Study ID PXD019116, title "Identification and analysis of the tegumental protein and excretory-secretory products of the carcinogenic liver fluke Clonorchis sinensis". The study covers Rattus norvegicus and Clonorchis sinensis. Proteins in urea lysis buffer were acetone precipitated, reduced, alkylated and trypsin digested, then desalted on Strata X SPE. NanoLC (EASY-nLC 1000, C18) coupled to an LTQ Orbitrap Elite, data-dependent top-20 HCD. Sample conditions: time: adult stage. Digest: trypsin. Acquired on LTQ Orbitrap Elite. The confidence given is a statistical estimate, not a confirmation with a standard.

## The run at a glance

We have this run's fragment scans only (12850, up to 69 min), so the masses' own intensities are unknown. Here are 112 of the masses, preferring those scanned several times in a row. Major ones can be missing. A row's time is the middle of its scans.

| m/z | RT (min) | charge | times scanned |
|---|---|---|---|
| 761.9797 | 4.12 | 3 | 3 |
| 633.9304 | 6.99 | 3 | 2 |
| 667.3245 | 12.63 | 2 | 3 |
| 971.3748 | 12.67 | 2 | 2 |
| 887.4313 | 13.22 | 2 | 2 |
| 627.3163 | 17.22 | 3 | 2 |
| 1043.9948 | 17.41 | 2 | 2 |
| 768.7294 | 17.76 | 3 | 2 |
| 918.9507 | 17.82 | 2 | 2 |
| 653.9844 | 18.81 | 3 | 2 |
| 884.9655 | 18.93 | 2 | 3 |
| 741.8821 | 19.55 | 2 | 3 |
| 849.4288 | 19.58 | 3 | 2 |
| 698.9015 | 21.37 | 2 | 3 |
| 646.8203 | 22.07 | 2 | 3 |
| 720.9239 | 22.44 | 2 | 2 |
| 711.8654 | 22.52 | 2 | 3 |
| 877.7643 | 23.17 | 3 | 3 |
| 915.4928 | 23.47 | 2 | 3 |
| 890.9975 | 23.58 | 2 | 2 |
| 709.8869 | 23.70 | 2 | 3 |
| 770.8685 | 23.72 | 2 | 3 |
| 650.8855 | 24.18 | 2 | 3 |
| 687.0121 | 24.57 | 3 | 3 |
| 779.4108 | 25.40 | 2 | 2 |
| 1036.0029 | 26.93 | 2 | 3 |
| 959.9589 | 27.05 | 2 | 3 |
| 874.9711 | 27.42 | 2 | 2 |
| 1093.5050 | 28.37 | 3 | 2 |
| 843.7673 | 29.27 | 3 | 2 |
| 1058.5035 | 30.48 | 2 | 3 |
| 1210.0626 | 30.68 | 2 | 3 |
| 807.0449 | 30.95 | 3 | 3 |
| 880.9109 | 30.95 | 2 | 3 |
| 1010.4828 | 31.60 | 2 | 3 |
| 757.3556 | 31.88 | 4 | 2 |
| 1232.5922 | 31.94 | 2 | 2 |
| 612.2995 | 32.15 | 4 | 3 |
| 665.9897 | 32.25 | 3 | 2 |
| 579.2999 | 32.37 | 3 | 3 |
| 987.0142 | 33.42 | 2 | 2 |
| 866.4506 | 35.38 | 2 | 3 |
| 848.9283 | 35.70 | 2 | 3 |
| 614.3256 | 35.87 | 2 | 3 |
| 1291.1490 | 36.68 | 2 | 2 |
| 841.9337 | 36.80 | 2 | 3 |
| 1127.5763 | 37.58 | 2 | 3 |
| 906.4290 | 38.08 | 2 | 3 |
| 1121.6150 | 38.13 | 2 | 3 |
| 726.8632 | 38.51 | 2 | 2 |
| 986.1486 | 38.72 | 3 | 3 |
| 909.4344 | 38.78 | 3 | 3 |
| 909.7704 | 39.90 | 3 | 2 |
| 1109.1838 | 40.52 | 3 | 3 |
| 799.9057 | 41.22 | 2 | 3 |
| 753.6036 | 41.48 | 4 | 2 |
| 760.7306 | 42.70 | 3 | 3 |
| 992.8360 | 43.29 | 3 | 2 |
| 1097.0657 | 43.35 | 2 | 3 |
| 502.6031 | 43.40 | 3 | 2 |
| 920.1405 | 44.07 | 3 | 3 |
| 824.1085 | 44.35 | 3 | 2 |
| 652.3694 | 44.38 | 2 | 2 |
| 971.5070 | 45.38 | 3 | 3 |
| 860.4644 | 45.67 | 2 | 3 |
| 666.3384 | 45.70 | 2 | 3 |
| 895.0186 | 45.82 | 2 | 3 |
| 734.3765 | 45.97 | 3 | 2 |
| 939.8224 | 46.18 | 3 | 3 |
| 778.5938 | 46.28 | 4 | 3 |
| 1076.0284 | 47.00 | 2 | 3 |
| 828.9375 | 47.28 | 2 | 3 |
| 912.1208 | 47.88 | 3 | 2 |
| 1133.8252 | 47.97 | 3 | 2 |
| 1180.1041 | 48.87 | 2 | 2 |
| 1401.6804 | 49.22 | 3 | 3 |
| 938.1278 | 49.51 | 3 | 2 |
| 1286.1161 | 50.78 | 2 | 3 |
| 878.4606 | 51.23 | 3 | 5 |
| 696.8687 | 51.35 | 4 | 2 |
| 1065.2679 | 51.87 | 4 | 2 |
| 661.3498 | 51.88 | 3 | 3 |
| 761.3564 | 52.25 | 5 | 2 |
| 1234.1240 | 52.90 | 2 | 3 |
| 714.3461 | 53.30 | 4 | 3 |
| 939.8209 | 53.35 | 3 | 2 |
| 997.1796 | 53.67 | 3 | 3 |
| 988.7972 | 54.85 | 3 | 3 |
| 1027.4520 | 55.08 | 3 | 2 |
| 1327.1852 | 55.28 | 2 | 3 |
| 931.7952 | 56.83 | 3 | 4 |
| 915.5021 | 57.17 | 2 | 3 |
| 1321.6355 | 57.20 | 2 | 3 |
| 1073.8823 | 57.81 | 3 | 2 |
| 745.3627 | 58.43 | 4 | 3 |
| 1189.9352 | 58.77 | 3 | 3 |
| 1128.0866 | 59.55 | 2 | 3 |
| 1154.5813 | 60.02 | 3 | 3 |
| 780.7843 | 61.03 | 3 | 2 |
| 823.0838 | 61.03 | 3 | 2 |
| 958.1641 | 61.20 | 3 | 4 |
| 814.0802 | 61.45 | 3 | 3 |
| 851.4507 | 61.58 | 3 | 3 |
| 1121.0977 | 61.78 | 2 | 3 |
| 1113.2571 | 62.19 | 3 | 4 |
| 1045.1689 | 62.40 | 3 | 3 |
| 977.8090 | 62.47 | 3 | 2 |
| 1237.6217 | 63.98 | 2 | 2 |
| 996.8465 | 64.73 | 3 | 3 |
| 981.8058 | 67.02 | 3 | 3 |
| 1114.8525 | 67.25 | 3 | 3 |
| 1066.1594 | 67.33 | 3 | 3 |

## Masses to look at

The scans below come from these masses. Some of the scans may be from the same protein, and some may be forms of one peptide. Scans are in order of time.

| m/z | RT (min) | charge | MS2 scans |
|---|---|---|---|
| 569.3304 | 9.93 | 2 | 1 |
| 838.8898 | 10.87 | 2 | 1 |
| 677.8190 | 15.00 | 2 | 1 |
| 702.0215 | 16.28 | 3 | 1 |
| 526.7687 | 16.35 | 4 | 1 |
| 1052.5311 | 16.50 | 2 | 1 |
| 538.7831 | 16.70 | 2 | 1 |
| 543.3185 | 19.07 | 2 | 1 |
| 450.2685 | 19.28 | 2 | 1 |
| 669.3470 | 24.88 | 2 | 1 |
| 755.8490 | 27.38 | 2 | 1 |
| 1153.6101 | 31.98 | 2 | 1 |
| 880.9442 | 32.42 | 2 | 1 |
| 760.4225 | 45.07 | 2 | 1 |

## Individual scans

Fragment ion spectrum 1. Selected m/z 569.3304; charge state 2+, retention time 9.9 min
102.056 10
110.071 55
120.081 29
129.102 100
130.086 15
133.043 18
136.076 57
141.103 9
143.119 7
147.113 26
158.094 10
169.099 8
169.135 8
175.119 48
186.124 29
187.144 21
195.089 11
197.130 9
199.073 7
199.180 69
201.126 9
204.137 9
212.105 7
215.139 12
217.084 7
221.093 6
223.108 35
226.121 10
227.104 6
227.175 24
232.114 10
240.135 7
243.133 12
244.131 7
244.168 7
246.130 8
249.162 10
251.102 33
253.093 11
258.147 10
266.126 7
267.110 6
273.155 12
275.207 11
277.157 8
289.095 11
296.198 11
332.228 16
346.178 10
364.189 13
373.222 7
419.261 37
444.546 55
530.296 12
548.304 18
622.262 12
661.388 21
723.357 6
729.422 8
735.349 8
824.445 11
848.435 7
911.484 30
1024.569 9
Matched peaks: 147.113 y1, 275.207 y2, 332.228 y3, 419.261 y4, 548.304 y5, 661.388 y6, 824.445 y7, 911.484 y8, 1024.569 y9, 227.175 b2, 129.102 y1-H2O, 130.086 y1-NH3, 530.296 y5-H2O, 296.198 b3-H2O, 199.180 a2, 273.155 internal SGK, 346.178 internal LSY-H2O, 364.189 internal LSY, 102.056 imm. E, 136.076 imm. Y
Top candidate: ILSYIESGKK
Conf.: 0.99
Other contenders: n/a

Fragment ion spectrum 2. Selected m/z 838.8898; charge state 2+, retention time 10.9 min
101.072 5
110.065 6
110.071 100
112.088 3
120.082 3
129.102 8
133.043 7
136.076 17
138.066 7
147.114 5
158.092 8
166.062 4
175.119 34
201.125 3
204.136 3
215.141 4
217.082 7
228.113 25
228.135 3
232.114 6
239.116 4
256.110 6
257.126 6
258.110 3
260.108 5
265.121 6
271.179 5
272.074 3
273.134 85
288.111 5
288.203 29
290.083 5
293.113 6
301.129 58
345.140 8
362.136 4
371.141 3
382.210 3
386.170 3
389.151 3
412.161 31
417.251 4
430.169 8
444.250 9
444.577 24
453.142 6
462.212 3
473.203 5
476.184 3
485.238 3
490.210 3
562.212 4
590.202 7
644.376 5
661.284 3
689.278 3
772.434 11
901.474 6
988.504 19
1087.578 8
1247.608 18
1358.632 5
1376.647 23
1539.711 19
Matched peaks: 175.119 y1, 288.203 y2, 644.376 y5, 772.434 y6, 901.474 y7, 988.504 y8, 1087.578 y9, 1247.608 y10, 1376.647 y11, 1539.711 y12, 301.129 b2, 430.169 b3, 590.202 b4, 689.278 b5, 158.092 y1-NH3, 271.179 y2-NH3, 1358.632 y11-H2O, 412.161 b3-H2O, 273.134 a2, 562.212 a4, 217.082 internal SE, 228.135 internal QV, 232.114 internal C[+57.0215]V-CO, 257.126 internal QQ, 258.110 internal EQ, 260.108 internal C[+57.0215]V, 293.113 internal YE, 345.140 internal SEQ, 371.141 internal EC[+57.0215]V-H2O, 386.170 internal EQQ, 389.151 internal EC[+57.0215]V, 453.142 internal YEC[+57.0215], 473.203 internal SEQQ, 476.184 internal EC[+57.0215]VS, 485.238 internal EQQV, 101.072 imm. Q, 110.071 imm. H, 112.088 imm. R-NH3, 133.043 imm. C(cam), 136.076 imm. Y
Top candidate: HYEC[+57.0215]VSEQQVELR
Conf.: 0.99
Other contenders: n/a

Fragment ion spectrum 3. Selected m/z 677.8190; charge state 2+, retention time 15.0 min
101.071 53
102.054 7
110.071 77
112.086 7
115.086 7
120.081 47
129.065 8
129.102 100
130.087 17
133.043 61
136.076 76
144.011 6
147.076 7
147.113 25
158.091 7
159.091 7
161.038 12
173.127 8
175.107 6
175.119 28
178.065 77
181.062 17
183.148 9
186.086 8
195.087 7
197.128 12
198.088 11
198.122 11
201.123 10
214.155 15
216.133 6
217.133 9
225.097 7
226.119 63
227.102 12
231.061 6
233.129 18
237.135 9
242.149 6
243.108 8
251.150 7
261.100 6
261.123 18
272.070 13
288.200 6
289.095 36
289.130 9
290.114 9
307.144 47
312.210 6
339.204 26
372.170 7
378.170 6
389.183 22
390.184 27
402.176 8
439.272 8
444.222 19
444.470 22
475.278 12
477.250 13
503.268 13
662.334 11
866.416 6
Matched peaks: 147.113 y1, 307.144 y2, 477.250 y4, 662.334 y6, 866.416 y8, 289.095 b2, 402.176 b3, 129.102 y1-H2O, 130.087 y1-NH3, 290.114 y2-NH3, 272.070 b2-NH3, 133.043 a1, 261.100 a2, 243.108 internal GQG, 101.071 imm. Q, 120.081 imm. F
Top candidate: C[+57.0215]QLSGFGQGIC[+57.0215]K
Conf.: 0.99
Other contenders: n/a

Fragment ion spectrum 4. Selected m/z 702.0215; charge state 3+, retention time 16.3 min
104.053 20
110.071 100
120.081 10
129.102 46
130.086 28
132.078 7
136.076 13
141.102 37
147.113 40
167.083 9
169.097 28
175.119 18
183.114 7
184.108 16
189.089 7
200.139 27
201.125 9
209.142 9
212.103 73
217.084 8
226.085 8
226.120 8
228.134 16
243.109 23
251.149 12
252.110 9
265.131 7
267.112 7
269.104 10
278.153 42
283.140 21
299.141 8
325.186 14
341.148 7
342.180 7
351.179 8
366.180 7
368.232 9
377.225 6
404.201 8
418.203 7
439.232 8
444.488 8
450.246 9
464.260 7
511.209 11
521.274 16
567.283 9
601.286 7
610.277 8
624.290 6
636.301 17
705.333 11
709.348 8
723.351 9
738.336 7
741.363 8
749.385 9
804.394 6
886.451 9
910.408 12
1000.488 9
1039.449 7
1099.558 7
Matched peaks: 147.113 y1, 278.153 y2, 377.225 y3, 521.274 y5, 636.301 y6, 749.385 y7, 886.451 y8, 1000.488 y9, 1099.558 y10, 169.097 b2, 283.140 b3, 129.102 y1-H2O, 130.086 y1-NH3, 265.131 b3-H2O, 601.286 b11-NH3²⁺, 141.102 a2, 184.108 internal PN-CO, 200.139 internal NI-CO, 212.103 internal PN, 228.134 internal NI, 243.109 internal NQ, 251.149 internal HL, 252.110 internal NH, 269.104 internal MH, 325.186 internal PNI, 342.180 internal NIN, 351.179 internal VNH, 366.180 internal HLD, 439.232 internal PNIN, 450.246 internal HVVN, 464.260 internal VNHL, 511.209 internal NQMH, 104.053 imm. M, 110.071 imm. H
Top candidate: APNINQMHVVNHLDGSVMK
Conf.: 0.99
Other contenders: n/a

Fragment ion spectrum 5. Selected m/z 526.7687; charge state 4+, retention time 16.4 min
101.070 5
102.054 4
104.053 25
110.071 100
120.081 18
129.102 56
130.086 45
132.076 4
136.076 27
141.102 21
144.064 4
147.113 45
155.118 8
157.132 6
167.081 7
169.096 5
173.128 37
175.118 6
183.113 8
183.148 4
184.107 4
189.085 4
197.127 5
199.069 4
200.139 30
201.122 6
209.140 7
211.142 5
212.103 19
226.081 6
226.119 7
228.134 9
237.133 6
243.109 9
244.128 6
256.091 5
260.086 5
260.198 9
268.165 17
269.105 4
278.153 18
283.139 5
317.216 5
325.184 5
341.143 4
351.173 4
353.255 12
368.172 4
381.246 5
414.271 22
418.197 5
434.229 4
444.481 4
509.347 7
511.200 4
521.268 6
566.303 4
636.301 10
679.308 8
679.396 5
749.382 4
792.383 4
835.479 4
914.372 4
Same neutral mass as scan 4, in a different charge state and at about the same time. Shared peaks include that scan's b2, b3, y1, y2, y5, y6 and y7.
Matched peaks: 147.113 y1, 278.153 y2, 521.268 y5, 636.301 y6, 749.382 y7, 169.096 b2, 283.139 b3, 792.383 b14²⁺, 129.102 y1-H2O, 130.086 y1-NH3, 141.102 a2, 226.119 internal GSV-H2O, 244.128 internal GSV, 260.086 internal DGS, 325.184 internal PNI, 351.173 internal VNH, 368.172 internal MHV, 101.070 imm. Q, 104.053 imm. M, 110.071 imm. H
Top candidate: APNINQMHVVNHLDGSVMK
Conf.: 0.90
Other contenders: n/a

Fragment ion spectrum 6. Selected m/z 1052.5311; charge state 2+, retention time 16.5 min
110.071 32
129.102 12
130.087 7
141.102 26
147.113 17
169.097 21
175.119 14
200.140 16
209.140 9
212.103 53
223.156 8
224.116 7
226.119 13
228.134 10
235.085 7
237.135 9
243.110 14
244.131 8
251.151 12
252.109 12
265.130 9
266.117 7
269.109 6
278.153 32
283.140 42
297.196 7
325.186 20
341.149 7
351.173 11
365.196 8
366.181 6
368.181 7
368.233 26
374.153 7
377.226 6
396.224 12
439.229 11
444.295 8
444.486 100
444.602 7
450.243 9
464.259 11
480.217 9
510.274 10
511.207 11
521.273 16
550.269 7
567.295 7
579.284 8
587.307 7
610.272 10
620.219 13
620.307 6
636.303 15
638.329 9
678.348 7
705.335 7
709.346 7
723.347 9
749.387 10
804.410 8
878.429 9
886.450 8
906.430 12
Same neutral mass as scan 5, in a different charge state and at about the same time. The peaks in common include scan 5's b2, b3, y1, y2, y5, y6 and y7.
Matched peaks: 147.113 y1, 278.153 y2, 377.226 y3, 464.259 y4, 521.273 y5, 636.303 y6, 749.387 y7, 886.450 y8, 169.097 b2, 283.140 b3, 396.224 b4, 510.274 b5, 638.329 b6, 906.430 b8, 678.348 b12²⁺, 129.102 y1-H2O, 130.087 y1-NH3, 265.130 b3-H2O, 266.117 b3-NH3, 620.307 b6-H2O, 141.102 a2, 368.233 a4, 878.429 a8, 226.119 internal GSV-H2O, 244.131 internal GSV, 325.186 internal PNI, 365.196 internal NHL, 374.153 internal NQM, 439.229 internal PNIN, 480.217 internal NHLD, 511.207 internal NQMH, 110.071 imm. H
Top candidate: APNINQMHVVNHLDGSVMK
Conf.: 0.99
Other contenders: n/a

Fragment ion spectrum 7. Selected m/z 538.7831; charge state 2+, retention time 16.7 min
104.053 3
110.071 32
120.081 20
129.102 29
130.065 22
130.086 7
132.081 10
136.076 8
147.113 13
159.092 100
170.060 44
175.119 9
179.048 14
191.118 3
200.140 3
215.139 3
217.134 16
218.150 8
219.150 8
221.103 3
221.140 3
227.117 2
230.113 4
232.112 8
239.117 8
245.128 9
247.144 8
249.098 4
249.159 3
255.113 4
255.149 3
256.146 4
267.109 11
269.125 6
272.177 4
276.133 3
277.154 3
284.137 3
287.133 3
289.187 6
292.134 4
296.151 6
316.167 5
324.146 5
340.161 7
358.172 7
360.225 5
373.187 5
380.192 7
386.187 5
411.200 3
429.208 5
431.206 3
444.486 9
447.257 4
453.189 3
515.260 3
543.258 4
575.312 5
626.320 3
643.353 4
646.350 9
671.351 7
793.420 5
Matched peaks: 147.113 y1, 218.150 y2, 289.187 y3, 360.225 y4, 447.257 y5, 575.312 y7, 646.350 y8, 793.420 y9, 284.137 b2, 431.206 b3, 129.102 y1-H2O, 130.086 y1-NH3, 200.140 y2-H2O, 256.146 a2, 230.113 internal ASA, 276.133 internal FAG, 287.133 internal AGAS, 316.167 internal PFA, 373.187 internal PFAG, 120.081 imm. F, 159.092 imm. W
Top candidate: WPFAGASAAAK
Conf.: 0.99
Other contenders: n/a

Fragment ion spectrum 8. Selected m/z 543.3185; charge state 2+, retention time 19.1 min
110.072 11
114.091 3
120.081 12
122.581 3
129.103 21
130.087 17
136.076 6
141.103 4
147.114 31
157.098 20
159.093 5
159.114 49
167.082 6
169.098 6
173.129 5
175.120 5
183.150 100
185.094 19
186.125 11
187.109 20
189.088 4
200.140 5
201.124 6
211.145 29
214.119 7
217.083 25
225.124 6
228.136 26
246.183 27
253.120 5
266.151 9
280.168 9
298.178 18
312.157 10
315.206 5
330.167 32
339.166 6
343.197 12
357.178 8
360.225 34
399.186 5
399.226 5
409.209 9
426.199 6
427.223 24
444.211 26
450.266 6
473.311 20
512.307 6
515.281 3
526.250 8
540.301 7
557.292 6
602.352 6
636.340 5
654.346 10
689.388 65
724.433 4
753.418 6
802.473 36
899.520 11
Matched peaks: 147.114 y1, 246.183 y2, 360.225 y3, 473.311 y4, 602.352 y5, 689.388 y6, 802.473 y7, 899.520 y8, 450.266 y8²⁺, 187.109 b2, 129.103 y1-H2O, 130.087 y1-NH3, 343.197 y3-NH3, 169.098 b2-H2O, 266.151 b3-H2O, 159.114 a2, 280.168 internal SPL-H2O, 298.178 internal SPL, 312.157 internal LSE-H2O, 330.167 internal LSE, 339.166 internal ELN-H2O, 357.178 internal ELN, 427.223 internal PLSE, 444.211 internal SELN, 654.346 internal PLSELN
Top candidate: VSPLSELNVK
Conf.: 0.99
Other contenders: n/a

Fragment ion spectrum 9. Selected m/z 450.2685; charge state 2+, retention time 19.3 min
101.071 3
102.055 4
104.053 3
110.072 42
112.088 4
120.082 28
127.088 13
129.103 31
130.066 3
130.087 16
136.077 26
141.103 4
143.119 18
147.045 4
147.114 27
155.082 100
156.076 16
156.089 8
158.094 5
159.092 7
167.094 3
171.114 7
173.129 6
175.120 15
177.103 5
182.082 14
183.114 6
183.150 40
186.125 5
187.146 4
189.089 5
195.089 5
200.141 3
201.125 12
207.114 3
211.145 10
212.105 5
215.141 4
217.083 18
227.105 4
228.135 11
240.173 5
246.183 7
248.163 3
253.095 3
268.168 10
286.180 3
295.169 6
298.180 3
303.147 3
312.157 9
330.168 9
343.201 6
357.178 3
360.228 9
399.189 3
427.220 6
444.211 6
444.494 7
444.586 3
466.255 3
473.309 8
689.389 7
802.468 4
Compared with scan 8, this peptide measures about 186.10 Da lighter. Recurring here: scan 8's y1, y2, y3, y4, y6 and y7.
Matched peaks: 147.114 y1, 246.183 y2, 360.228 y3, 473.309 y4, 689.389 y6, 802.468 y7, 211.145 b2, 298.180 b3, 427.220 b4, 129.103 y1-H2O, 130.087 y1-NH3, 343.201 y3-NH3, 183.150 a2, 312.157 internal LSE-H2O, 330.168 internal LSE, 357.178 internal ELN, 444.211 internal SELN, 102.055 imm. E
Top candidate: PLSELNVK
Conf.: 0.99
Other contenders: n/a

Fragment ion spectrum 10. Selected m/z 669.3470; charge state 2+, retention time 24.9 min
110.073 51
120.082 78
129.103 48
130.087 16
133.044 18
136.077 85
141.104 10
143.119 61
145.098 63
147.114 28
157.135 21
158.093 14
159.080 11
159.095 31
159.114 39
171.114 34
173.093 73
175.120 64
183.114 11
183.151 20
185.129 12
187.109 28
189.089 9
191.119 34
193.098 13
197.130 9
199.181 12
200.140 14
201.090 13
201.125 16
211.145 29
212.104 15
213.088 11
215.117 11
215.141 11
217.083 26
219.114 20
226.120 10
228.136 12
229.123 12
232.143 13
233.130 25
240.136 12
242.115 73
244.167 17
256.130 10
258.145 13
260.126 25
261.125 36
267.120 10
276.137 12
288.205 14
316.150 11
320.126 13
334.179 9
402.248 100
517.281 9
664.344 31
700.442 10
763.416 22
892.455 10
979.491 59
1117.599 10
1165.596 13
Matched peaks: 175.120 y1, 232.143 y2, 402.248 y4, 517.281 y5, 664.344 y6, 763.416 y7, 892.455 y8, 979.491 y9, 1165.596 y11, 173.093 b2, 260.126 b3, 158.093 y1-NH3, 215.117 y2-NH3, 242.115 b3-H2O, 145.098 a2, 228.136 internal GIG, 240.136 internal ASV-H2O, 258.145 internal ASV, 316.150 internal VSE, 320.126 internal FDG, 120.082 imm. F
Top candidate: TASVSEVFDGIGR
Conf.: 0.99
Other contenders: n/a

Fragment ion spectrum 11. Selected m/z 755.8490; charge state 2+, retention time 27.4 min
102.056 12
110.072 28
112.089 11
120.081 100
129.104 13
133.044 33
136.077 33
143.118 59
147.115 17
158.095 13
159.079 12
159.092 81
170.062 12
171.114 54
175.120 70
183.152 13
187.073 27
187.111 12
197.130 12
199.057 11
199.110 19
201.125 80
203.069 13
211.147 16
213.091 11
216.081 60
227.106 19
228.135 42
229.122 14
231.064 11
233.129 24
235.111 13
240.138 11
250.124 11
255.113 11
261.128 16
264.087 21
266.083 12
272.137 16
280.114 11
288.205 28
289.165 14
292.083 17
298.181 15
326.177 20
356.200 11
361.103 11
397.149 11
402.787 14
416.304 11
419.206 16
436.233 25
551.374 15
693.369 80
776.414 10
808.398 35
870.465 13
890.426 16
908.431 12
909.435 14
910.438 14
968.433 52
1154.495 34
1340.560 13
Matched peaks: 175.120 y1, 289.165 y2, 436.233 y3, 693.369 y6, 808.398 y7, 968.433 y8, 171.114 b2, 228.135 b3, 158.095 y1-NH3, 272.137 y2-NH3, 419.206 y3-NH3, 143.118 a2, 159.079 internal GT, 187.073 internal GE, 201.125 internal TV, 102.056 imm. E, 112.089 imm. R-NH3, 120.081 imm. F, 133.044 imm. C(cam), 159.092 imm. W
Top candidate: GLGEWC[+57.0215]DGTVFNR
Conf.: 0.99
Other contenders: n/a

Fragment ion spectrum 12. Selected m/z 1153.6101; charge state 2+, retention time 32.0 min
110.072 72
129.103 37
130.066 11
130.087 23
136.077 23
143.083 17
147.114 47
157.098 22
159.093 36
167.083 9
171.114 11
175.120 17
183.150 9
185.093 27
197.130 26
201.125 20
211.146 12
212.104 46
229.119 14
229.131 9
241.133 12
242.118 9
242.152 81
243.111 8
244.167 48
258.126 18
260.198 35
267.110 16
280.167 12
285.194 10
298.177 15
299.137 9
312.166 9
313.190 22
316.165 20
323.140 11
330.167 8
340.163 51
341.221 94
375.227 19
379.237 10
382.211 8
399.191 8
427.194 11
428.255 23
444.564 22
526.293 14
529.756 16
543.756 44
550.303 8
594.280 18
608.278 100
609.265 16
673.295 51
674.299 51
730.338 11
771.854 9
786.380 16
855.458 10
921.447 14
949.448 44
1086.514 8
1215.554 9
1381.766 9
Matched peaks: 147.114 y1, 244.167 y2, 341.221 y3, 428.255 y4, 1381.766 y13, 143.083 b2, 242.152 b3, 313.190 b4, 129.103 y1-H2O, 130.087 y1-NH3, 285.194 a4, 280.167 internal PLS-H2O, 298.177 internal PLS, 299.137 internal SPN, 330.167 internal VET, 340.163 internal PNQ, 427.194 internal SPNQ, 526.293 internal PLSVE, 550.303 internal PNQPL, 159.093 imm. W
Top candidate: AAVAWSPNQPLSVETVEVSPPK
Conf.: 0.90
Other contenders: n/a

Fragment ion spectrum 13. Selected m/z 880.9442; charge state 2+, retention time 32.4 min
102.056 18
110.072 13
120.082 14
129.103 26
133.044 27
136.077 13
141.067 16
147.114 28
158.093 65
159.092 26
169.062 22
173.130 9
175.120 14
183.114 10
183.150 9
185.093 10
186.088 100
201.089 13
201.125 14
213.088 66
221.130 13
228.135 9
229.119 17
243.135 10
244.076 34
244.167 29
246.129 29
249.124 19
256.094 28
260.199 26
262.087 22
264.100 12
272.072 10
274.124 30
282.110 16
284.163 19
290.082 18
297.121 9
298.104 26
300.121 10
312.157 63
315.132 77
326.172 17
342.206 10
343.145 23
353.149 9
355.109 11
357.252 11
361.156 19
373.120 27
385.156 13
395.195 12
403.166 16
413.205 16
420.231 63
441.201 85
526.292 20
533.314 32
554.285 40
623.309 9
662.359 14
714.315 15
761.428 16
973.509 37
Matched peaks: 147.114 y1, 260.199 y2, 420.231 y3, 533.314 y4, 662.359 y5, 761.428 y6, 973.509 y8, 186.088 b2, 315.132 b3, 129.103 y1-H2O, 169.062 b2-NH3, 297.121 b3-H2O, 298.104 b3-NH3, 158.093 a2, 312.157 internal PDV, 326.172 internal IPD, 342.206 internal VEL, 343.145 internal C[+57.0215]TV-H2O, 361.156 internal C[+57.0215]TV, 385.156 internal ELC[+57.0215]-H2O, 403.166 internal ELC[+57.0215], 441.201 internal PDVE, 554.285 internal PDVEL, 714.315 internal PDVELC[+57.0215], 102.056 imm. E, 133.044 imm. C(cam)
Top candidate: NAEC[+57.0215]TVIPDVELC[+57.0215]LK
Conf.: 0.99
Other contenders: n/a

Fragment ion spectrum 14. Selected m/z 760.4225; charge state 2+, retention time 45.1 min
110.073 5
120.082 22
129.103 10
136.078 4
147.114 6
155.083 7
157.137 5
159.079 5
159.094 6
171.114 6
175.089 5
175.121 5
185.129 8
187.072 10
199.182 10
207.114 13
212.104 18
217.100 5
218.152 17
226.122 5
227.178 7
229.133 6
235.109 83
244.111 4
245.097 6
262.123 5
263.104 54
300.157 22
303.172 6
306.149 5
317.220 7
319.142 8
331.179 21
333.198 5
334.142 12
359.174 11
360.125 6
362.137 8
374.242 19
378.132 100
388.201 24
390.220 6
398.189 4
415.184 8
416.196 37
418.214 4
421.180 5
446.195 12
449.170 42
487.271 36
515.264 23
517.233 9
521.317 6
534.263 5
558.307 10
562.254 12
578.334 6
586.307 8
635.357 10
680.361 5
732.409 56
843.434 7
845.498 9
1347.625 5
Matched peaks: 147.114 y1, 218.152 y2, 317.220 y3, 374.242 y4, 521.317 y5, 578.334 y6, 635.357 y7, 732.409 y8, 845.498 y9, 263.104 b2, 378.132 b3, 449.170 b4, 562.254 b5, 129.103 y1-H2O, 245.097 b2-H2O, 360.125 b3-H2O, 235.109 a2, 534.263 a5, 155.083 internal PG, 157.137 internal AL-CO, 159.079 internal DA-CO, 171.114 internal VA, 185.129 internal AL, 187.072 internal DA, 199.182 internal LL-CO, 212.104 internal PGG, 227.178 internal LL, 262.123 internal GGF, 300.157 internal DAL, 319.142 internal GGFG, 334.142 internal FDA, 359.174 internal PGGF, 416.196 internal PGGFG, 515.264 internal PGGFGV, 120.082 imm. F
Top candidate: DFDALLIPGGFGVAK
Conf.: 0.99
Other contenders: n/a

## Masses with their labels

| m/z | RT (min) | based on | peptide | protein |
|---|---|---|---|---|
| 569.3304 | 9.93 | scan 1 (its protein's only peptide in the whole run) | ILSYIESGKK | a variant or close relative of Retinal dehydrogenase 1 (A0A419Q324) (rests on one peptide) |
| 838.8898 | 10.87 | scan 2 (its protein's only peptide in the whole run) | HYEC[+57.0215]VSEQQVELR | Lysosome-associated membrane glycoprotein 5 (G7YSL1) (rests on one peptide) |
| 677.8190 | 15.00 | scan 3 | C[+57.0215]QLSGFGQGIC[+57.0215]K | Uncharacterized protein (H2KPG9) |
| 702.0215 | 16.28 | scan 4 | APNINQMHVVNHLDGSVMK | Es1 protein, mitochondrial (A0A3R7FKI3) |
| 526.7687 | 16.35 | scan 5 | APNINQMHVVNHLDGSVMK | Es1 protein, mitochondrial (A0A3R7FKI3) |
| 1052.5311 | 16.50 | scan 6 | APNINQMHVVNHLDGSVMK | Es1 protein, mitochondrial (A0A3R7FKI3) |
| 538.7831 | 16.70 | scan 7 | WPFAGASAAAK | Es1 protein, mitochondrial (A0A3R7FKI3) |
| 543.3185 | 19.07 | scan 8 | VSPLSELNVK | Es1 protein, mitochondrial (A0A3R7FKI3) |
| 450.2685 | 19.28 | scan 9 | PLSELNVK | Es1 protein, mitochondrial (A0A3R7FKI3) |
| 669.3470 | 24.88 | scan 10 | TASVSEVFDGIGR | Es1 protein, mitochondrial (A0A3R7FKI3) |
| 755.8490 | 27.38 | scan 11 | GLGEWC[+57.0215]DGTVFNR | Uncharacterized protein (H2KPG9) |
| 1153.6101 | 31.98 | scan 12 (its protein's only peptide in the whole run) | AAVAWSPNQPLSVETVEVSPPK | S-(hydroxymethyl)glutathione dehydrogenase (A0A8T1M484) (rests on one peptide) |
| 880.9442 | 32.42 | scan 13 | NAEC[+57.0215]TVIPDVELC[+57.0215]LK | Es1 protein, mitochondrial (A0A3R7FKI3) |
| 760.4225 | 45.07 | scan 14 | DFDALLIPGGFGVAK | Es1 protein, mitochondrial (A0A3R7FKI3) |

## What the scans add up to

- Scans 3 and 11: 2 peptides of Uncharacterized protein (CLF_101970, H2KPG9). These scans cover residues 26-38 and 45-56 of its 87 residues.
- Scans 4, 5, 6, 7, 8, 9, 10, 13 and 14: 7 peptides of Es1 protein, mitochondrial (CSKR_112368, A0A3R7FKI3). These scans cover residues 230-248, 265-289, 298-312, 352-362 and 394-406 of its 414 residues.